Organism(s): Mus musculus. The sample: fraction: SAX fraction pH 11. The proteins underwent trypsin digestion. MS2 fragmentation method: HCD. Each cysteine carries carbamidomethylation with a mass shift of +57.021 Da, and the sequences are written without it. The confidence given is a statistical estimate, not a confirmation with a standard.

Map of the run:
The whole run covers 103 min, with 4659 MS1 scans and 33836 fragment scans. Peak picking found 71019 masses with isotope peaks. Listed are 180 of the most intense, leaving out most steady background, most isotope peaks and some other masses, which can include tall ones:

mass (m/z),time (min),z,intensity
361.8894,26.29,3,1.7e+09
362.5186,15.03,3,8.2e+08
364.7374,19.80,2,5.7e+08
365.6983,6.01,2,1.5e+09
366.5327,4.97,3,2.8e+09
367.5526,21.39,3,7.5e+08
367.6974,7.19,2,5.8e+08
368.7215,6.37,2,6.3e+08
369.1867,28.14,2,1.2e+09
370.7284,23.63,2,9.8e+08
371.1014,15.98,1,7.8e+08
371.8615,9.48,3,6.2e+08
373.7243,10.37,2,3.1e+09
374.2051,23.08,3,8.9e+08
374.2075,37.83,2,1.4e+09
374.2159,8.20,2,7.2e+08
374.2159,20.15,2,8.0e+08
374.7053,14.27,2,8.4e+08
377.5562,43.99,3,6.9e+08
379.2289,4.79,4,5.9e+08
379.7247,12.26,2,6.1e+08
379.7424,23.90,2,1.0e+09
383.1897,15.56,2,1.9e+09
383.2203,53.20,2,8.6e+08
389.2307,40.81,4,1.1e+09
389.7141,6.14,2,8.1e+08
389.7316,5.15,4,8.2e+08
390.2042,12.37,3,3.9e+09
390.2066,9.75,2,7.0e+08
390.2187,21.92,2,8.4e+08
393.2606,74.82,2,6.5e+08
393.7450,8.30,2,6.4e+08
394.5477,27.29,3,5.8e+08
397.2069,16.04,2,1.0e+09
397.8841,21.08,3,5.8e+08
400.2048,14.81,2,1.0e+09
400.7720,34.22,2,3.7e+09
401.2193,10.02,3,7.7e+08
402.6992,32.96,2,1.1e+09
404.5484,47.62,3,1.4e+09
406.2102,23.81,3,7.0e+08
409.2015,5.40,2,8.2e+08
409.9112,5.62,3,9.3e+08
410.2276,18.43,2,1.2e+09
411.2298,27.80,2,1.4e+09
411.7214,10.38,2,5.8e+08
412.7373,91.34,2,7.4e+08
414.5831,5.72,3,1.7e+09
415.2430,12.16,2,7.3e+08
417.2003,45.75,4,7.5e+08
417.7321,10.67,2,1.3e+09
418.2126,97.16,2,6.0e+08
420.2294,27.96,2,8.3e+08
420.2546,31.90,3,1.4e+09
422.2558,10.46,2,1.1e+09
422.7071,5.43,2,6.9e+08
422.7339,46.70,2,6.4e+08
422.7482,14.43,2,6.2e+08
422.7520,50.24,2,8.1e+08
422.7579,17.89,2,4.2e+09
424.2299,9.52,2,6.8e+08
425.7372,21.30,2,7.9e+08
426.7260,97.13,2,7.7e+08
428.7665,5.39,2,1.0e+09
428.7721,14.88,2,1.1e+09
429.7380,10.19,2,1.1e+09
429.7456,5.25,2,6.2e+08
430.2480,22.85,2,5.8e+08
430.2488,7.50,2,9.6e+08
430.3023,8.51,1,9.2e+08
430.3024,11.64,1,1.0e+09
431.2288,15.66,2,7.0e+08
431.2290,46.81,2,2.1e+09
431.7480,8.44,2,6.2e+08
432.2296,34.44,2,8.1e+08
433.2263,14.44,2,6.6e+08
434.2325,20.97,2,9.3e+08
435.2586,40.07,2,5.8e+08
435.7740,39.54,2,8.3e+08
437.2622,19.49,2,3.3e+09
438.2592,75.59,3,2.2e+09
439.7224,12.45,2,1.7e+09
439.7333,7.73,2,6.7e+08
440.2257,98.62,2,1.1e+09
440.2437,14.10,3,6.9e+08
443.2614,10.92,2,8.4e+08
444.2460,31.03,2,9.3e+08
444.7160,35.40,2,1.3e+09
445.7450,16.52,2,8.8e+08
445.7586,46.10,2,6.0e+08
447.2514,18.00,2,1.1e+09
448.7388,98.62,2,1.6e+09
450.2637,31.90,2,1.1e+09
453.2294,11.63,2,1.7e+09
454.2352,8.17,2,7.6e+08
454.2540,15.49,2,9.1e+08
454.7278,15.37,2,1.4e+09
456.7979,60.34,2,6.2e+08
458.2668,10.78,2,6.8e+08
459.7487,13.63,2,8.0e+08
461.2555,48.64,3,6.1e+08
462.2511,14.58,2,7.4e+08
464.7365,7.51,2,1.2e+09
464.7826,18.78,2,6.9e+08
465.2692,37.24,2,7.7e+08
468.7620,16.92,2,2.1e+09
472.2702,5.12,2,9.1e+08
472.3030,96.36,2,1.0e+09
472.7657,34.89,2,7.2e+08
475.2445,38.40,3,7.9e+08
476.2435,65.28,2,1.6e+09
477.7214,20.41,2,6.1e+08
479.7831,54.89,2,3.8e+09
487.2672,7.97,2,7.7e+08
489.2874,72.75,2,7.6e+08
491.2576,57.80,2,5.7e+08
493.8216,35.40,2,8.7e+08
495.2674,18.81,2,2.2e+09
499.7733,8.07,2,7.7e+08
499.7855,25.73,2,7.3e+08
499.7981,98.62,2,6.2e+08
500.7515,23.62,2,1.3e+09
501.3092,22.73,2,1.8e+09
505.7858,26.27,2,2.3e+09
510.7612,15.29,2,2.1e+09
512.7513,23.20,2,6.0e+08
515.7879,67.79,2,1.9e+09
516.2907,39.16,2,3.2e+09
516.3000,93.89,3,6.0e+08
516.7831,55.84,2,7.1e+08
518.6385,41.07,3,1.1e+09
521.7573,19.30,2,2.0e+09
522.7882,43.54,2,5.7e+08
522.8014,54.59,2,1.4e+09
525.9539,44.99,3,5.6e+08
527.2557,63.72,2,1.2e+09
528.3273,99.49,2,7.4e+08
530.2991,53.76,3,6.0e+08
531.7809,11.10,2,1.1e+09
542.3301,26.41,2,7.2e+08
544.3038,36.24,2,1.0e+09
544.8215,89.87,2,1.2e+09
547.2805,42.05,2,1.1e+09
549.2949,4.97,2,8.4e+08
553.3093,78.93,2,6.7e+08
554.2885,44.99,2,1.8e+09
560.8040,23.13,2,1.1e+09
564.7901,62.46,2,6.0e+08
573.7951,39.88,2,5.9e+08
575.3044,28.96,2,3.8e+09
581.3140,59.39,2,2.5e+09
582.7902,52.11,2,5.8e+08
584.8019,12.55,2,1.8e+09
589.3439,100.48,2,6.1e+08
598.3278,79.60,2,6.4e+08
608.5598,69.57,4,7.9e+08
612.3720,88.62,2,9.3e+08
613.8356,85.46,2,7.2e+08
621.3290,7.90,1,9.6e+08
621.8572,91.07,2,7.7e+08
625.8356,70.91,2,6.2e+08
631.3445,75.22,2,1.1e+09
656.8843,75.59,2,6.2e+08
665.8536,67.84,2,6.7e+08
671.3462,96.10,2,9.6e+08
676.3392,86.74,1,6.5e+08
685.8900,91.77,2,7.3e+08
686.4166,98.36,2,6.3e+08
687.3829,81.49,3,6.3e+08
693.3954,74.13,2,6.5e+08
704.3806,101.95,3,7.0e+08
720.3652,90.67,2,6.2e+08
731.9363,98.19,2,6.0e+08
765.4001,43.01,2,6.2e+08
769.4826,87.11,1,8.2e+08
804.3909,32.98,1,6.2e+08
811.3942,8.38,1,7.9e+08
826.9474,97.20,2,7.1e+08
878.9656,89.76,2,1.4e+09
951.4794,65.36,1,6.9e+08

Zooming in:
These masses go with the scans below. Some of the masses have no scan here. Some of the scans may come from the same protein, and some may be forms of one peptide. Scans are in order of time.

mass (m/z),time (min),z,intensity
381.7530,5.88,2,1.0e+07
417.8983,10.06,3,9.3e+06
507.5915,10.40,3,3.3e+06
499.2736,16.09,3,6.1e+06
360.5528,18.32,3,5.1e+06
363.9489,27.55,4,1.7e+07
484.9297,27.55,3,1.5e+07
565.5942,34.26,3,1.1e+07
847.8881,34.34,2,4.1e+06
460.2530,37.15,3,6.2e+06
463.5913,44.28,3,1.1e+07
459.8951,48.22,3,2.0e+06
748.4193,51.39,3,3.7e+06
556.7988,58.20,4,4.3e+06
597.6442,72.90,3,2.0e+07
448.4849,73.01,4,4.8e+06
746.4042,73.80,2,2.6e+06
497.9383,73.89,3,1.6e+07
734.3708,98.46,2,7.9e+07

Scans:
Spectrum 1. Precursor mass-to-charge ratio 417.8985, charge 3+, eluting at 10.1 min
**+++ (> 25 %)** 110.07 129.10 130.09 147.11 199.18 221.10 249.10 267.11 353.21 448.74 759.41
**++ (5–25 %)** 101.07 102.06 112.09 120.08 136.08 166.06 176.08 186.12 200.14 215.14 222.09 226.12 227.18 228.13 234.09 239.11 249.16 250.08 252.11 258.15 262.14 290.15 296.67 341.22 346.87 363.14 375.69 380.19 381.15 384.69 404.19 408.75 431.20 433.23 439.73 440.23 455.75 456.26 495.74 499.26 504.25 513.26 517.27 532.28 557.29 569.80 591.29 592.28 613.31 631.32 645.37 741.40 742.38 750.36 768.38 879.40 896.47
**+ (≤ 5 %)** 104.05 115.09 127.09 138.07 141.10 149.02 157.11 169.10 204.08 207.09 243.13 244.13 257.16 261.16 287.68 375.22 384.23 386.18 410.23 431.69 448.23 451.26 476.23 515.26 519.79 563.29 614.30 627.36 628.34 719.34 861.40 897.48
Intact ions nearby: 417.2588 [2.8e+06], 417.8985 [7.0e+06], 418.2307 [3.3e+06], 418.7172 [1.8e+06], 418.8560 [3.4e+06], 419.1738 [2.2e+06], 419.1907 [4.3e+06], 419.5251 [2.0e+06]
What each peak is: 147.11 y1 +K, 262.14 y2 +D, 532.28 y4 +RN, 645.37 y5 +I, 759.41 y6 +N, 896.47 y7 +H, 448.74 y7^2+, 513.26 y8^2+ +E, 569.80 y9^2+ +I, 227.18 b2 +II, 129.10 y1-H2O, 130.09 y1-NH3, 244.13 y2-H2O, 515.26 y4-NH3, 627.36 y5-H2O, 628.34 y5-NH3, 741.40 y6-H2O, 742.38 y6-NH3, 439.73 y7-H2O^2+, 440.23 y7-NH3^2+, 504.25 y8-H2O^2+, 199.18 a2, 363.14 int(EHN-H2O), 380.19 int(IEH), 381.15 int(EHN), 384.23 int(NIR), 386.18 int(RND), 499.26 int(IRND), 102.06 immonium E, 110.07 immonium H, 112.09 immonium R-NH3
Candidates, best first:
* IIEHNIRNDK | 0.99
From: Protein polybromo-1 (Pbrm1, Q8BSQ9)

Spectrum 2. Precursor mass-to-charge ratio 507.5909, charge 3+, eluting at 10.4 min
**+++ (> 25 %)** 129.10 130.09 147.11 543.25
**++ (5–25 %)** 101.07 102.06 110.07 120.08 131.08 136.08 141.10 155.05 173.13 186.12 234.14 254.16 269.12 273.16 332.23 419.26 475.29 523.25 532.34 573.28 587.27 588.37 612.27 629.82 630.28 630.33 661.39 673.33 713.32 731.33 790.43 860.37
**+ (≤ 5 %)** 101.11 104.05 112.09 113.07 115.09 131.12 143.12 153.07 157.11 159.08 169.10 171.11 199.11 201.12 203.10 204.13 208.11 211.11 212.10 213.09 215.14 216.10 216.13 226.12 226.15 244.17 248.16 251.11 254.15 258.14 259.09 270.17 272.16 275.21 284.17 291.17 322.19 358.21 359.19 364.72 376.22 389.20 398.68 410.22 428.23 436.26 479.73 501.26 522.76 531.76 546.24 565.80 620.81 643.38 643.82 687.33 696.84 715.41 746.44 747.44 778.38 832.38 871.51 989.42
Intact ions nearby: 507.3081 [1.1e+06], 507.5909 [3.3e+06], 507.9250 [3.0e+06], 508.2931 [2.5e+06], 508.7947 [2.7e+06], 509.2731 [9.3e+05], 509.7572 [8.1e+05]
What each peak is: 147.11 y1 +K, 275.21 y2 +K, 332.23 y3 +G, 419.26 y4 +S, 532.34 y5 +L, 661.39 y6 +E, 790.43 y7 +E, 254.16 b2 +RP, 428.23 b4 +SS, 543.25 b5 +D, 630.28 b6 +S, 731.33 b7 +T, 860.37 b8 +E, 989.42 b9 +E, 129.10 y1-H2O, 130.09 y1-NH3, 643.38 y6-H2O, 322.19 y6-H2O^2+, 410.22 b4-H2O, 612.27 b6-H2O, 713.32 b7-H2O, 832.38 a8, 258.14 int(LSG), 273.16 int(SGK), 101.11 immonium K, 102.06 immonium E, 112.09 immonium R-NH3
Candidates, best first:
* RPSSDSTEELSGKK | 0.99
From: MICAL-like protein 2 (Micall2, Q3TN34)

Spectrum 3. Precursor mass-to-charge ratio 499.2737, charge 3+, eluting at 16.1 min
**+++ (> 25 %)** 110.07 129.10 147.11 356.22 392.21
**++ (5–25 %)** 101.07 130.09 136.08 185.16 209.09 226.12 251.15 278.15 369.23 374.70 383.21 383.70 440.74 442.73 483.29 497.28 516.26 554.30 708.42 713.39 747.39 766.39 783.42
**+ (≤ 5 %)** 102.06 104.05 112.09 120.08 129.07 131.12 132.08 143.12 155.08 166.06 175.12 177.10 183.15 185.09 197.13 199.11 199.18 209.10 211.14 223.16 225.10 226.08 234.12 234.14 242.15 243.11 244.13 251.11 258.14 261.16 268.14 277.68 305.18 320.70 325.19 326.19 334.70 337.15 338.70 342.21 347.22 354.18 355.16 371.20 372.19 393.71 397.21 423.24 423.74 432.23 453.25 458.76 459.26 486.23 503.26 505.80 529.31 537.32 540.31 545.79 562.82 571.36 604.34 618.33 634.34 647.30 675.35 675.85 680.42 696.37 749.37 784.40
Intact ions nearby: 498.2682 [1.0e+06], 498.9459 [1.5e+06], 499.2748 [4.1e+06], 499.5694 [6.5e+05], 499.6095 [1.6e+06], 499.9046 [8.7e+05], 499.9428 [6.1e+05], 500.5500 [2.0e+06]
What each peak is: 147.11 y1 +K, 261.16 y2 +N, 503.26 y4 +NQ, 713.39 y6 +PL, 277.68 b4^2+, 334.70 b5^2+ +N, 783.42 b6 +D, 392.21 b6^2+, 440.74 b7^2+ +P, 497.28 b8^2+ +L, 554.30 b9^2+ +N, 618.33 b10^2+ +Q, 675.35 b11^2+ +N, 129.10 y1-H2O, 130.09 y1-NH3, 244.13 y2-NH3, 371.20 y3-H2O, 372.19 y3-NH3, 486.23 y4-NH3, 696.37 y6-NH3, 268.14 b2-NH3, 537.32 b4-NH3, 326.19 b5-NH3^2+, 766.39 b6-NH3, 383.21 b6-H2O^2+, 383.70 b6-NH3^2+, 432.23 b7-NH3^2+, 545.79 b9-NH3^2+, 101.07 a1, 183.15 int(PL-CO), 211.14 int(PL), 243.11 int(NQ), 325.19 int(PLN), 453.25 int(PLNQ), 112.09 immonium R-NH3, 675.85 b11^2+ iso1
Candidates, best first:
* QRLRNDPLNQNK | 0.99
From: Methyl-CpG-binding domain protein 2 (Mbd2, Q9Z2E1)

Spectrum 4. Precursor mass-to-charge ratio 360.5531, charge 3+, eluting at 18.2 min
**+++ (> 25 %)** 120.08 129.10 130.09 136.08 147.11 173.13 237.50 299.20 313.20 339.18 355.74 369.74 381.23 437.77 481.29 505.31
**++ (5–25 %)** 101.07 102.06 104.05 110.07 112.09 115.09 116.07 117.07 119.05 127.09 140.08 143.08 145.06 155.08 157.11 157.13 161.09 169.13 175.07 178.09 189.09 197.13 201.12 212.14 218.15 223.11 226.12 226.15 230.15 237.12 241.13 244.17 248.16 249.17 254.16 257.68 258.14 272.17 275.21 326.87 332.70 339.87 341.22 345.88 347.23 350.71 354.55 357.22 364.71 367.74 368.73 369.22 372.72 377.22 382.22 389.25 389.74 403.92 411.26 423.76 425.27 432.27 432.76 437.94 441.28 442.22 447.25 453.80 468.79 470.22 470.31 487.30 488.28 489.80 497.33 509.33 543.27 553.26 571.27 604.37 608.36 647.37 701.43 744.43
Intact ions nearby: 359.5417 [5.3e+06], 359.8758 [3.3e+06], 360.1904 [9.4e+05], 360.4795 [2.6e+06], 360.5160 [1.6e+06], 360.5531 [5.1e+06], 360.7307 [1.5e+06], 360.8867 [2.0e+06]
What each peak is: 116.07 y1 +P, 272.17 y2 +R, 369.22 y3 +P, 341.22 y5^2+ +RR, 389.74 y6^2+ +P, 489.80 y8^2+ +SL, 326.87 y8^3+, 189.09 b2 +TS, 254.16 y2-H2O, 332.70 y5-NH3^2+, 381.23 y6-NH3^2+, 437.77 y7-NH3^2+, 481.29 y8-NH3^2+, 161.09 a2, 354.55 p-H2O^3+, 112.09 immonium R-NH3
Candidates, best first:
* TSLPRRPRP | 0.99
From: Tartrate-resistant acid phosphatase type 5 (Acp5, Q05117)

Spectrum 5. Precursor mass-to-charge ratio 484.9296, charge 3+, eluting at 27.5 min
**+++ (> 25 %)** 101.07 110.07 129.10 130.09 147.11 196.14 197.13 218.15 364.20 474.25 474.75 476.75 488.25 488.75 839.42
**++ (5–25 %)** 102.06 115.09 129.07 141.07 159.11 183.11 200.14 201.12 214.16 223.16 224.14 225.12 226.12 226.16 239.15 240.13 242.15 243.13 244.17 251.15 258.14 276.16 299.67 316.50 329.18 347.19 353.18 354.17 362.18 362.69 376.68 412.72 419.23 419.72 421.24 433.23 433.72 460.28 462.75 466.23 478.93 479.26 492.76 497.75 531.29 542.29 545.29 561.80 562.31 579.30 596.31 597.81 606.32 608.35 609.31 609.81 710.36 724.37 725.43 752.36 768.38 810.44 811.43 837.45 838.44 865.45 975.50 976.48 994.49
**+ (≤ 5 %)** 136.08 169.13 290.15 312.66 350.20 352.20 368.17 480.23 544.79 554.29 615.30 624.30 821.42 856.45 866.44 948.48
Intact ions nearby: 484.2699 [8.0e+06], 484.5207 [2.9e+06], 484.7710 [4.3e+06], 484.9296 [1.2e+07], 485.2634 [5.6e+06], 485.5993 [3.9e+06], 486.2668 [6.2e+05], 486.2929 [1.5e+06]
What each peak is: 147.11 y1 +K, 218.15 y2 +A, 347.19 y3 +E, 460.28 y4 +I, 492.76 y8^2+, 542.29 y9^2+ +V, 606.32 y10^2+ +Q, 242.15 b2 +QL, 856.45 b7, 129.10 y1-H2O, 130.09 y1-NH3, 200.14 y2-H2O, 201.12 y2-NH3, 329.18 y3-H2O, 597.81 y10-NH3^2+, 224.14 b2-H2O, 225.12 b2-NH3, 352.20 b3-H2O, 353.18 b3-NH3, 608.35 b5-NH3, 768.38 b6-NH3, 838.44 b7-H2O, 839.42 b7-NH3, 419.72 b7-H2O^2+, 975.50 b8-H2O, 976.48 b8-NH3, 488.25 b8-H2O^2+, 488.75 b8-NH3^2+, 544.79 b9-H2O^2+, 545.29 b9-NH3^2+, 609.31 b10-H2O^2+, 609.81 b10-NH3^2+, 101.07 a1, 214.16 a2, 478.93 p-H2O^3+, 479.26 p-NH3^3+, 223.16 int(HI-CO), 243.13 int(IE), 251.15 int(HI), 102.06 immonium E, 110.07 immonium H
Candidates, best first:
* QLQVRCAHIEAK | 0.99
From: Nucleosome assembly protein 1-like 4 (Nap1l4, Q78ZA7)

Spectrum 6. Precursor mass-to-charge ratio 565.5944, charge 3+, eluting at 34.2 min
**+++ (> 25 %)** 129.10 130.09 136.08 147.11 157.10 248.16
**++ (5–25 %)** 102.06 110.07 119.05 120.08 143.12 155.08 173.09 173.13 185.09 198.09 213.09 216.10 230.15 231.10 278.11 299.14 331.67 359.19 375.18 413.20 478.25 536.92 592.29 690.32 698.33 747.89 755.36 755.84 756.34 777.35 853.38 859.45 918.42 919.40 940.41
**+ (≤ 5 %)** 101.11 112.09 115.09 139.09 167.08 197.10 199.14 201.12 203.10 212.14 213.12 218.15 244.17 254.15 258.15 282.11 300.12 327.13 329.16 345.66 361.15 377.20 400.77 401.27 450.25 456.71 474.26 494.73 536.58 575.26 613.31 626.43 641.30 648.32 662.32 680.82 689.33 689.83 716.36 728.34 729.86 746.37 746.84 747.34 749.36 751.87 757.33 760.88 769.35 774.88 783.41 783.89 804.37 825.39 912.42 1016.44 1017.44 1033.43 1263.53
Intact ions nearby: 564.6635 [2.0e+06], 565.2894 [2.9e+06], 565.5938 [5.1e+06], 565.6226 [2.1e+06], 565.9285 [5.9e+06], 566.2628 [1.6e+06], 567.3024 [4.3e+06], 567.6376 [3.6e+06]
What each peak is: 147.11 y1 +K, 248.16 y2 +T, 377.20 y3 +E, 478.25 y4 +T, 592.29 y5 +N, 755.36 y6 +Y, 918.42 y7 +Y, 698.33 y11^2+, 755.84 y12^2+ +D, 804.37 y13^2+ +P, 536.58 y13^3+, 185.09 b2 +SP, 300.12 b3 +D, 777.35 b7, 940.41 b8 +Y, 129.10 y1-H2O, 130.09 y1-NH3, 230.15 y2-H2O, 359.19 y3-H2O, 575.26 y5-NH3, 689.33 y11-H2O^2+, 746.84 y12-H2O^2+, 167.08 b2-H2O, 282.11 b3-H2O, 157.10 a2, 749.36 a7, 912.42 a8, 198.09 int(NT-H2O), 203.10 int(TE-CO), 213.09 int(PD), 216.10 int(NT), 231.10 int(TE), 278.11 int(YN), 299.14 int(YY-CO), 327.13 int(YY), 329.16 int(DGR), 690.32 int(PDGRTY), 101.11 immonium K, 102.06 immonium E, 112.09 immonium R-NH3, 136.08 immonium Y, 536.92 y13^3+ iso1, 689.83 y11-H2O^2+ iso1, 747.34 y12-H2O^2+ iso1
Candidates, best first:
* SPDGRTYYYNTETK | 0.99
From: Pre-mRNA-processing factor 40 homolog A (Prpf40a, Q9R1C7)

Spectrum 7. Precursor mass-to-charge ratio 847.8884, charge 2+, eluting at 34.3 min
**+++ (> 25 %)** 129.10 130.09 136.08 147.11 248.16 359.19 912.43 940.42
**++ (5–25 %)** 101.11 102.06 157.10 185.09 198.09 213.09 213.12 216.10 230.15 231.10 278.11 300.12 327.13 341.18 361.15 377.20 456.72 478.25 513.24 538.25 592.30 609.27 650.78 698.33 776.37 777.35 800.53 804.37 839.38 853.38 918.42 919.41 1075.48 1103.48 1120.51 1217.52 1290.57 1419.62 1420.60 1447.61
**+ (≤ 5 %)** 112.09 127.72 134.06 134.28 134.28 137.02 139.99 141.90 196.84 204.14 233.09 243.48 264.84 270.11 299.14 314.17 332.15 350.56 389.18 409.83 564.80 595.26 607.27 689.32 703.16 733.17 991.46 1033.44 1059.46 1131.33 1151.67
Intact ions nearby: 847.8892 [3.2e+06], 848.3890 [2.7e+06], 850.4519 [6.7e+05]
Same neutral mass as scan 6, at another charge and at about the same time. Shared peaks include that scan's y1, y2, y3, y4, y5, y7, y11^2+ and y13^2+.
What each peak is: 147.11 y1 +K, 248.16 y2 +T, 377.20 y3 +E, 478.25 y4 +T, 592.30 y5 +N, 918.42 y7 +YY, 698.33 y11^2+, 804.37 y13^2+ +PD, 185.09 b2 +SP, 300.12 b3 +D, 513.24 b5 +GR, 777.35 b7 +TY, 389.18 b7^2+, 940.42 b8 +Y, 1103.48 b9 +Y, 1217.52 b10 +N, 609.27 b10^2+, 1447.61 b12 +TE, 129.10 y1-H2O, 130.09 y1-NH3, 230.15 y2-H2O, 359.19 y3-H2O, 689.32 y11-H2O^2+, 650.78 b11-H2O^2+, 157.10 a2, 912.43 a8, 1075.48 a9, 1419.62 a12, 839.38 p-NH3^2+, 198.09 int(NT-H2O), 213.09 int(PD), 216.10 int(NT), 231.10 int(TE), 270.11 int(PDG), 278.11 int(YN), 299.14 int(YY-CO), 327.13 int(YY), 332.15 int(TET), 101.11 immonium K, 102.06 immonium E, 112.09 immonium R-NH3, 136.08 immonium Y
Candidates, best first:
* SPDGRTYYYNTETK | 0.99
From: Pre-mRNA-processing factor 40 homolog A (Prpf40a, Q9R1C7)

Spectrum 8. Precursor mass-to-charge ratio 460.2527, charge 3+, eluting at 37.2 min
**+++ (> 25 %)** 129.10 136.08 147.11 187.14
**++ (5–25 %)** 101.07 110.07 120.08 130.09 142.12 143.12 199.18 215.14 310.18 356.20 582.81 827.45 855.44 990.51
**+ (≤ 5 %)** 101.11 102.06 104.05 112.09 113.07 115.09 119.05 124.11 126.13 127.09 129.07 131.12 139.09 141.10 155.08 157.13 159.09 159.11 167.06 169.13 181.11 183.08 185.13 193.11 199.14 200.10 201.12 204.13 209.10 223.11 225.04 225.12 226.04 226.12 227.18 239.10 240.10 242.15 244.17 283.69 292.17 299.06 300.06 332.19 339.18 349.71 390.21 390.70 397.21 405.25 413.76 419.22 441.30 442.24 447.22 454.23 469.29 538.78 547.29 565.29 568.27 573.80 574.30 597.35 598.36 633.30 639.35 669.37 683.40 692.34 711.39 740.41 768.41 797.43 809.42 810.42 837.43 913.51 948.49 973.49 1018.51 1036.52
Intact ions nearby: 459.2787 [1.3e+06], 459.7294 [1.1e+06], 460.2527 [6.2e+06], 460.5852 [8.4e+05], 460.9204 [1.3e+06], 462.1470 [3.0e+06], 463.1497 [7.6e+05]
What each peak is: 147.11 y1 +K, 310.18 y2 +Y, 397.21 y3 +S, 454.23 y4 +G, 568.27 y5 +N, 809.42 y7 +IQ, 547.29 y9^2+ +QR, 582.81 y10^2+ +A, 639.35 y11^2+ +I, 215.14 b2 +TI, 129.10 y1-H2O, 130.09 y1-NH3, 292.17 y2-H2O, 948.49 y8-NH3, 538.78 y9-NH3^2+, 573.80 y10-H2O^2+, 574.30 y10-NH3^2+, 187.14 a2, 157.13 int(IA-CO), 185.13 int(IA), 200.10 int(AQ), 242.15 int(IQ), 356.20 int(AQR), 469.29 int(IAQR), 101.07 immonium Q, 101.11 immonium K, 112.09 immonium R-NH3, 136.08 immonium Y
Candidates, best first:
* TIAQRIQNGSYK | 0.99
From: Protein polybromo-1 (Pbrm1, Q8BSQ9)

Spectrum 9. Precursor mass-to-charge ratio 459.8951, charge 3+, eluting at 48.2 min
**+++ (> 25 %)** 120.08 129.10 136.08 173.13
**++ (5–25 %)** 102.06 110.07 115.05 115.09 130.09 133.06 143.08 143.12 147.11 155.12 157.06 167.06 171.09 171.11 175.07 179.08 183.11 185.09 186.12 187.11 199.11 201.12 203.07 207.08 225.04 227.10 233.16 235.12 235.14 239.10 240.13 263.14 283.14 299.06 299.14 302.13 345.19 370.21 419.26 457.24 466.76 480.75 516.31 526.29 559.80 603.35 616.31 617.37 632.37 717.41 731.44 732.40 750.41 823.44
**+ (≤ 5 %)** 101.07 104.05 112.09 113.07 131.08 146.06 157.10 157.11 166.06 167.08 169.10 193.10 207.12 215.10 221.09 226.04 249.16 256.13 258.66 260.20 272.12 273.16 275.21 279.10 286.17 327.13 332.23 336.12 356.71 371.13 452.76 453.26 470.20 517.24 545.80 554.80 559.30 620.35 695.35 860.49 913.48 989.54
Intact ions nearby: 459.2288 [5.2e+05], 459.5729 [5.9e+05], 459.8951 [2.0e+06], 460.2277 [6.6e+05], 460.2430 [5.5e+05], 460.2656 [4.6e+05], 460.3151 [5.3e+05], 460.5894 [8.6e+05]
What each peak is: 147.11 y1 +K, 275.21 y2 +K, 332.23 y3 +G, 419.26 y4 +S, 516.31 y5 +P, 258.66 y5^2+, 603.35 y6 +S, 750.41 y7 +F, 913.48 y8 +Y, 457.24 y8^2+, 203.07 b2 +SD, 302.13 b3 +V, 129.10 y1-H2O, 130.09 y1-NH3, 732.40 y7-H2O, 175.07 a2, 272.12 int(SPS), 273.16 int(SGK), 370.21 int(PSGK), 120.08 immonium F, 136.08 immonium Y
Candidates, best first:
* SDVYYFSPSGKK | 0.99
From: Methyl-CpG-binding domain protein 2 (Mbd2, Q9Z2E1)

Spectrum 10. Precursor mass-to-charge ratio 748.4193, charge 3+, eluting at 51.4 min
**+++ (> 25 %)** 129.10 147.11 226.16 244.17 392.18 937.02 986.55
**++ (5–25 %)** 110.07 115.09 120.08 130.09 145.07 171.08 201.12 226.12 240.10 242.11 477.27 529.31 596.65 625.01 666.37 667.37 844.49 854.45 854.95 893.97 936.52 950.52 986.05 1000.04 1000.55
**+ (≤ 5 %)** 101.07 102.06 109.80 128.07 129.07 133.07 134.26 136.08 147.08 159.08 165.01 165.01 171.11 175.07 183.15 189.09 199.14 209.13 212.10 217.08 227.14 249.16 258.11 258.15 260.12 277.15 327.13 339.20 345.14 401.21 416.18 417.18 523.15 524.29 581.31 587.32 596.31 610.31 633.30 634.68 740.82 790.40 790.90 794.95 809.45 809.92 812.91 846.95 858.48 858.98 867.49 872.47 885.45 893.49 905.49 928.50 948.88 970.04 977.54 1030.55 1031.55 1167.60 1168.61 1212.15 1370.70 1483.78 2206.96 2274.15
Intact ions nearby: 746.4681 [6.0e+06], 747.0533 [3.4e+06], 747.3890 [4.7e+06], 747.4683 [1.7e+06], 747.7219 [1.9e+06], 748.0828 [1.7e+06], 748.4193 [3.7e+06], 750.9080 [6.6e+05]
What each peak is: 147.11 y1 +K, 244.17 y2 +P, 610.31 b11^2+, 893.97 b16^2+, 950.52 b17^2+ +I, 1000.04 b18^2+ +V, 129.10 y1-H2O, 130.09 y1-NH3, 226.16 y2-H2O, 227.14 y2-NH3, 885.45 b16-NH3^2+, 327.13 int(PDN), 102.06 immonium E, 110.07 immonium H, 1000.55 b18^2+ iso1
Candidates, best first:
* APDNRETLGHKPRVTNIVPK with an M+1 precursor | 0.85
From: Dolichyl-diphosphooligosaccharide--protein glycosyltransferase subunit STT3B (Stt3b, Q3TDQ1)

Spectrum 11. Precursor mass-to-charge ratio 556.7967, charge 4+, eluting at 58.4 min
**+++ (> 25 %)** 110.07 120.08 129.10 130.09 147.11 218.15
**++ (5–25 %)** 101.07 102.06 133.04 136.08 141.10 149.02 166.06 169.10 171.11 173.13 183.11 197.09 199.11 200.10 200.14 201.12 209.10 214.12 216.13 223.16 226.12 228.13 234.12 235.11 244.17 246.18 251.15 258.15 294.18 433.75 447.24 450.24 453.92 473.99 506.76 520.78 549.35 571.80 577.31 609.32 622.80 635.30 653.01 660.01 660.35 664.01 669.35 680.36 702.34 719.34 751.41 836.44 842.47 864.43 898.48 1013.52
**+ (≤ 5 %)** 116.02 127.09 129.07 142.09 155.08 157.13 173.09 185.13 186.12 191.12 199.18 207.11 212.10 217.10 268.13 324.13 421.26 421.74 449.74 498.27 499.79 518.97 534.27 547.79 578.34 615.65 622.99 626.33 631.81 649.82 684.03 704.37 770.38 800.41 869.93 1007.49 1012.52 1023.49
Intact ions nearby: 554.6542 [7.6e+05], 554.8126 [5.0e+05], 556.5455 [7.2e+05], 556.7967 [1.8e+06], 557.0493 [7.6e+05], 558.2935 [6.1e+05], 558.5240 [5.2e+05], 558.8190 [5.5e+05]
What each peak is: none
Candidates, best first: unidentified

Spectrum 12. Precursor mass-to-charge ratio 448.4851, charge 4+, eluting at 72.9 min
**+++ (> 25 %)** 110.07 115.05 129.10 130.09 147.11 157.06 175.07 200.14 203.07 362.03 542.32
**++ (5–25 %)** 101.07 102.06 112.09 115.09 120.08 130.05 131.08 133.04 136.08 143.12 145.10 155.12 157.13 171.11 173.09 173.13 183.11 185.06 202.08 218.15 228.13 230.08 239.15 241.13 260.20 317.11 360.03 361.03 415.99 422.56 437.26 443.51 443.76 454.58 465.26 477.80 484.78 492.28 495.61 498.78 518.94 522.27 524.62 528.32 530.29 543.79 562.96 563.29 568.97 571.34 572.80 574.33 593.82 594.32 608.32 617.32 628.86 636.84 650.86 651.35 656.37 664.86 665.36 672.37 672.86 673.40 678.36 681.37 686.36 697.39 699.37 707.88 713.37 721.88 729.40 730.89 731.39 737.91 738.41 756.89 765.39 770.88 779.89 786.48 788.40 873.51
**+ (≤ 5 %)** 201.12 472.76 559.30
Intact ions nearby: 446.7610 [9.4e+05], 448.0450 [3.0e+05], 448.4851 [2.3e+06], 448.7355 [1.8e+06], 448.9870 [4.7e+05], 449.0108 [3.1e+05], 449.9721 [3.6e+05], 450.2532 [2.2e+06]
What each peak is: 147.11 y1 +K, 218.15 y2 +A, 145.10 y3^2+ +A, 574.33 y5 +RE, 673.40 y6 +V, 786.48 y7 +L, 873.51 y8 +S, 437.26 y8^2+, 681.37 y12^2+, 454.58 y12^3+, 737.91 y13^2+ +L, 492.28 y13^3+, 530.29 y14^3+ +N, 203.07 b2 +SD, 317.11 b3 +N, 129.10 y1-H2O, 130.09 y1-NH3, 200.14 y2-H2O, 201.12 y2-NH3, 656.37 y6-NH3, 543.79 y10-H2O^2+, 672.37 y12-H2O^2+, 672.86 y12-NH3^2+, 729.40 y13-NH3^2+, 185.06 b2-H2O, 175.07 a2, 102.06 immonium E, 112.09 immonium R-NH3, 133.04 immonium C(cam), 738.41 y13^2+ iso1
Candidates, best first:
* SDNLTRACSLVREAAK | 0.99
From: Omega-amidase NIT2 (Nit2, Q9JHW2)

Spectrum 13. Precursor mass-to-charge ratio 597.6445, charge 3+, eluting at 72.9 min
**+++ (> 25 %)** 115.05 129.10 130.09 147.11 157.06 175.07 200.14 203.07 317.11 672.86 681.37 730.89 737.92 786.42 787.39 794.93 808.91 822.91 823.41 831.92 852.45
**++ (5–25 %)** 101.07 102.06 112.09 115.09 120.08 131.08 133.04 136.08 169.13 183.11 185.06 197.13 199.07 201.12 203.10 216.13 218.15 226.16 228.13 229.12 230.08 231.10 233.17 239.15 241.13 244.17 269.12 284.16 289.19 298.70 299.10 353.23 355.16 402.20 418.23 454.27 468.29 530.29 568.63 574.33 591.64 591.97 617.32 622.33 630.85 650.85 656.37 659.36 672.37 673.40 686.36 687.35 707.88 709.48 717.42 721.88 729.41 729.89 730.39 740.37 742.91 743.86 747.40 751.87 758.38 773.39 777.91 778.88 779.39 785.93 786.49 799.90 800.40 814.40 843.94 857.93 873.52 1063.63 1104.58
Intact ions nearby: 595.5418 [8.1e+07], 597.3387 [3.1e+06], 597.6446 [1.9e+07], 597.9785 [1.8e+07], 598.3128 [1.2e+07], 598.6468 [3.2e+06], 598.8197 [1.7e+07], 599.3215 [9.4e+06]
The same neutral mass as scan 12, at another charge and at about the same time. Shared peaks include that scan's y2, y5, y6, y7, y8, y12^2+, y13^2+ and y14^3+.
What each peak is: 147.11 y1 +K, 218.15 y2 +A, 289.19 y3 +A, 418.23 y4 +E, 574.33 y5 +R, 673.40 y6 +V, 786.49 y7 +L, 873.52 y8 +S, 1104.58 y10 +AC, 630.85 y11^2+ +R, 681.37 y12^2+ +T, 737.92 y13^2+ +L, 794.93 y14^2+ +N, 530.29 y14^3+, 852.45 y15^2+ +D, 568.63 y15^3+, 203.07 b2 +SD, 317.11 b3 +N, 687.35 b6 +LTR, 758.38 b7 +A, 751.87 b13^2+, 787.39 b14^2+ +A, 822.91 b15^2+ +A, 129.10 y1-H2O, 130.09 y1-NH3, 200.14 y2-H2O, 201.12 y2-NH3, 656.37 y6-NH3, 622.33 y11-NH3^2+, 672.37 y12-H2O^2+, 672.86 y12-NH3^2+, 729.41 y13-NH3^2+, 785.93 y14-H2O^2+, 786.42 y14-NH3^2+, 843.94 y15-NH3^2+, 185.06 b2-H2O, 299.10 b3-H2O, 740.37 b7-H2O, 778.88 b14-NH3^2+, 814.40 b15-NH3^2+, 175.07 a2, 730.39 a7, 591.64 p-H2O^3+, 591.97 p-NH3^3+, 228.13 int(NL), 230.08 int(DN), 102.06 immonium E, 112.09 immonium R-NH3, 133.04 immonium C(cam), 823.41 b15^2+ iso1
Candidates, best first:
* SDNLTRACSLVREAAK | 0.99
From: Omega-amidase NIT2 (Nit2, Q9JHW2)

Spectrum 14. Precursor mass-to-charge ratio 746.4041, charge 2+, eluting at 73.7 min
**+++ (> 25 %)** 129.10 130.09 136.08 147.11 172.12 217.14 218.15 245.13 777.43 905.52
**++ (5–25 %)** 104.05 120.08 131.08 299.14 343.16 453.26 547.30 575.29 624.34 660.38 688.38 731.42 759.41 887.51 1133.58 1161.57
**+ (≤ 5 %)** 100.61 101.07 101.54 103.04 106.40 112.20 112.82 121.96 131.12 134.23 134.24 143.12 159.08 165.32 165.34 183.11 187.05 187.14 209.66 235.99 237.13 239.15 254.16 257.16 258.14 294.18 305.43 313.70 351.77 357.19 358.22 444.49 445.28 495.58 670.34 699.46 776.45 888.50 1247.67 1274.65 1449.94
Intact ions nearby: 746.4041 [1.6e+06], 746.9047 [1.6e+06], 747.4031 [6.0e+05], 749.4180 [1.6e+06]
What each peak is: 147.11 y1 +K, 218.15 y2 +A, 905.52 y8, 453.26 y8^2+, 1247.67 y11 +IND, 624.34 y11^2+, 245.13 b2 +MI, 358.22 b3 +I, 1161.57 b10, 1274.65 b11 +L, 129.10 y1-H2O, 130.09 y1-NH3, 887.51 y8-H2O, 888.50 y8-NH3, 217.14 a2, 1133.58 a10, 131.08 int(SA-CO), 159.08 int(SA), 254.16 int(PR), 343.16 int(IND), 575.29 int(PRYSA), 688.38 int(PRYSAL), 104.05 immonium M, 136.08 immonium Y
Candidates, best first:
* MIINDPRYSALAK | 0.99
From: Pre-mRNA-processing factor 40 homolog A (Prpf40a, Q9R1C7)

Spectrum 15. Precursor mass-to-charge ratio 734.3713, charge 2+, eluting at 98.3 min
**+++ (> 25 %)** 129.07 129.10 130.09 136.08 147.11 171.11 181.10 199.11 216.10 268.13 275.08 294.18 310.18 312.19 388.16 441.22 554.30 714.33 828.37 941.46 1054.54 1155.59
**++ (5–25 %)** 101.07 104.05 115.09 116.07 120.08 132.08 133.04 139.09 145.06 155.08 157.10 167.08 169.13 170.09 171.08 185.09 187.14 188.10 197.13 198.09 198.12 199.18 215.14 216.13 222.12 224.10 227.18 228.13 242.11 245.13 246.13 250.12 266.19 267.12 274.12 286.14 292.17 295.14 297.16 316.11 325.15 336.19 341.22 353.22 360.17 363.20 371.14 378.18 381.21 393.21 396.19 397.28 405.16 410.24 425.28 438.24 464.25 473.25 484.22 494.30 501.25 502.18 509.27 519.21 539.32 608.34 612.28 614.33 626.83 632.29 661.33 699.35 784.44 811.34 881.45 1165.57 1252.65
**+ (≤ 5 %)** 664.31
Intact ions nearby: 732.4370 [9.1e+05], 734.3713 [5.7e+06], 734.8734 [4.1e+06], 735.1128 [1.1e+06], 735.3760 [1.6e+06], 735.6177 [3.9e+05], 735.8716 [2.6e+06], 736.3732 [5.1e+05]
What each peak is: 147.11 y1 +K, 310.18 y2 +Y, 441.22 y3 +M, 554.30 y4 +L, 714.33 y5 +C, 828.37 y6 +N, 941.46 y7 +L, 1054.54 y8 +L, 1155.59 y9 +T, 1252.65 y10 +P, 626.83 y10^2+, 129.07 b2 +AG, 216.10 b3 +S, 129.10 y1-H2O, 130.09 y1-NH3, 292.17 y2-H2O, 811.34 y6-NH3, 661.33 y11-H2O^2+, 198.09 b3-H2O, 295.14 b4-H2O, 396.19 b5-H2O, 509.27 b6-H2O, 101.07 a2, 188.10 a3, 145.06 int(GS), 157.10 int(SP-CO), 167.08 int(SP-H2O), 171.11 int(PT-CO), 181.10 int(PT-H2O), 185.09 int(SP), 187.14 int(TL-CO), 197.13 int(TL-H2O), 199.11 int(PT), 199.18 int(LL-CO), 215.14 int(TL), 224.10 int(GSP-H2O), 227.18 int(LL), 228.13 int(LN), 242.11 int(GSP), 245.13 int(LM), 246.13 int(CL-CO), 268.13 int(SPT-H2O), 274.12 int(CL), 275.08 int(NC), 286.14 int(SPT), 294.18 int(PTL-H2O), 312.19 int(PTL), 341.22 int(LLN), 388.16 int(LNC), 405.16 int(CLM), 425.28 int(PTLL), 501.25 int(LLNC), 519.21 int(NCLM), 539.32 int(PTLLN), 699.35 int(PTLLNC), 104.05 immonium M, 133.04 immonium C(cam), 136.08 immonium Y
Candidates, best first:
* AGSPTLLNCLMYK | 0.99
From: Dolichyl-diphosphooligosaccharide--protein glycosyltransferase subunit STT3B (Stt3b, Q3TDQ1)

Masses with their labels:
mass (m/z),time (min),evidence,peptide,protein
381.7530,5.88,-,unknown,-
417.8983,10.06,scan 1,IIEHNIRNDK,Pbrm1
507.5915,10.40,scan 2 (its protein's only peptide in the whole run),RPSSDSTEELSGKK,Micall2 (rests on one peptide)
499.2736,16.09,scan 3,QRLRNDPLNQNK,Mbd2
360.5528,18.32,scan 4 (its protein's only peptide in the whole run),TSLPRRPRP,Acp5 (rests on one peptide)
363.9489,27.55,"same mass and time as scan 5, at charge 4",QLQVRCAHIEAK,Nap1l4
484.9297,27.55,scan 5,QLQVRCAHIEAK,Nap1l4
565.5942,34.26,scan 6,SPDGRTYYYNTETK,Prpf40a
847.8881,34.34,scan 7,SPDGRTYYYNTETK,Prpf40a
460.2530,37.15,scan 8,TIAQRIQNGSYK,Pbrm1
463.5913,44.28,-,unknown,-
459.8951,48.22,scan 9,SDVYYFSPSGKK,Mbd2
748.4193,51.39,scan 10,APDNRETLGHKPRVTNIVPK with an M+1 precursor,Stt3b
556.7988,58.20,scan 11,unknown,-
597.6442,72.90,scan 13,SDNLTRACSLVREAAK,Nit2
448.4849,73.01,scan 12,SDNLTRACSLVREAAK,Nit2
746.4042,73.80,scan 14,MIINDPRYSALAK,Prpf40a
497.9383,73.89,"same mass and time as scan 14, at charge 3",MIINDPRYSALAK,Prpf40a
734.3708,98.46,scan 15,AGSPTLLNCLMYK,Stt3b

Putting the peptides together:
- Scans 1 and 8: 2 peptides of Protein polybromo-1 (Pbrm1, Q8BSQ9). These scans cover residues 232-243 and 570-579 of its 1634 residues.
- Scans 3 and 9: 2 peptides of Methyl-CpG-binding domain protein 2 (Mbd2, Q9Z2E1). These scans cover residues 178-189 and 226-237 of its 414 residues.
- Scans 6, 7 and 14: 2 peptides of Pre-mRNA-processing factor 40 homolog A (Prpf40a, Q9R1C7). These scans cover residues 151-164 and 417-429 of its 953 residues.
- Scans 10 and 15: 2 peptides of Dolichyl-diphosphooligosaccharide--protein glycosyltransferase subunit STT3B (Stt3b, Q3TDQ1). These scans cover residues 704-716 and 771-790 of its 823 residues.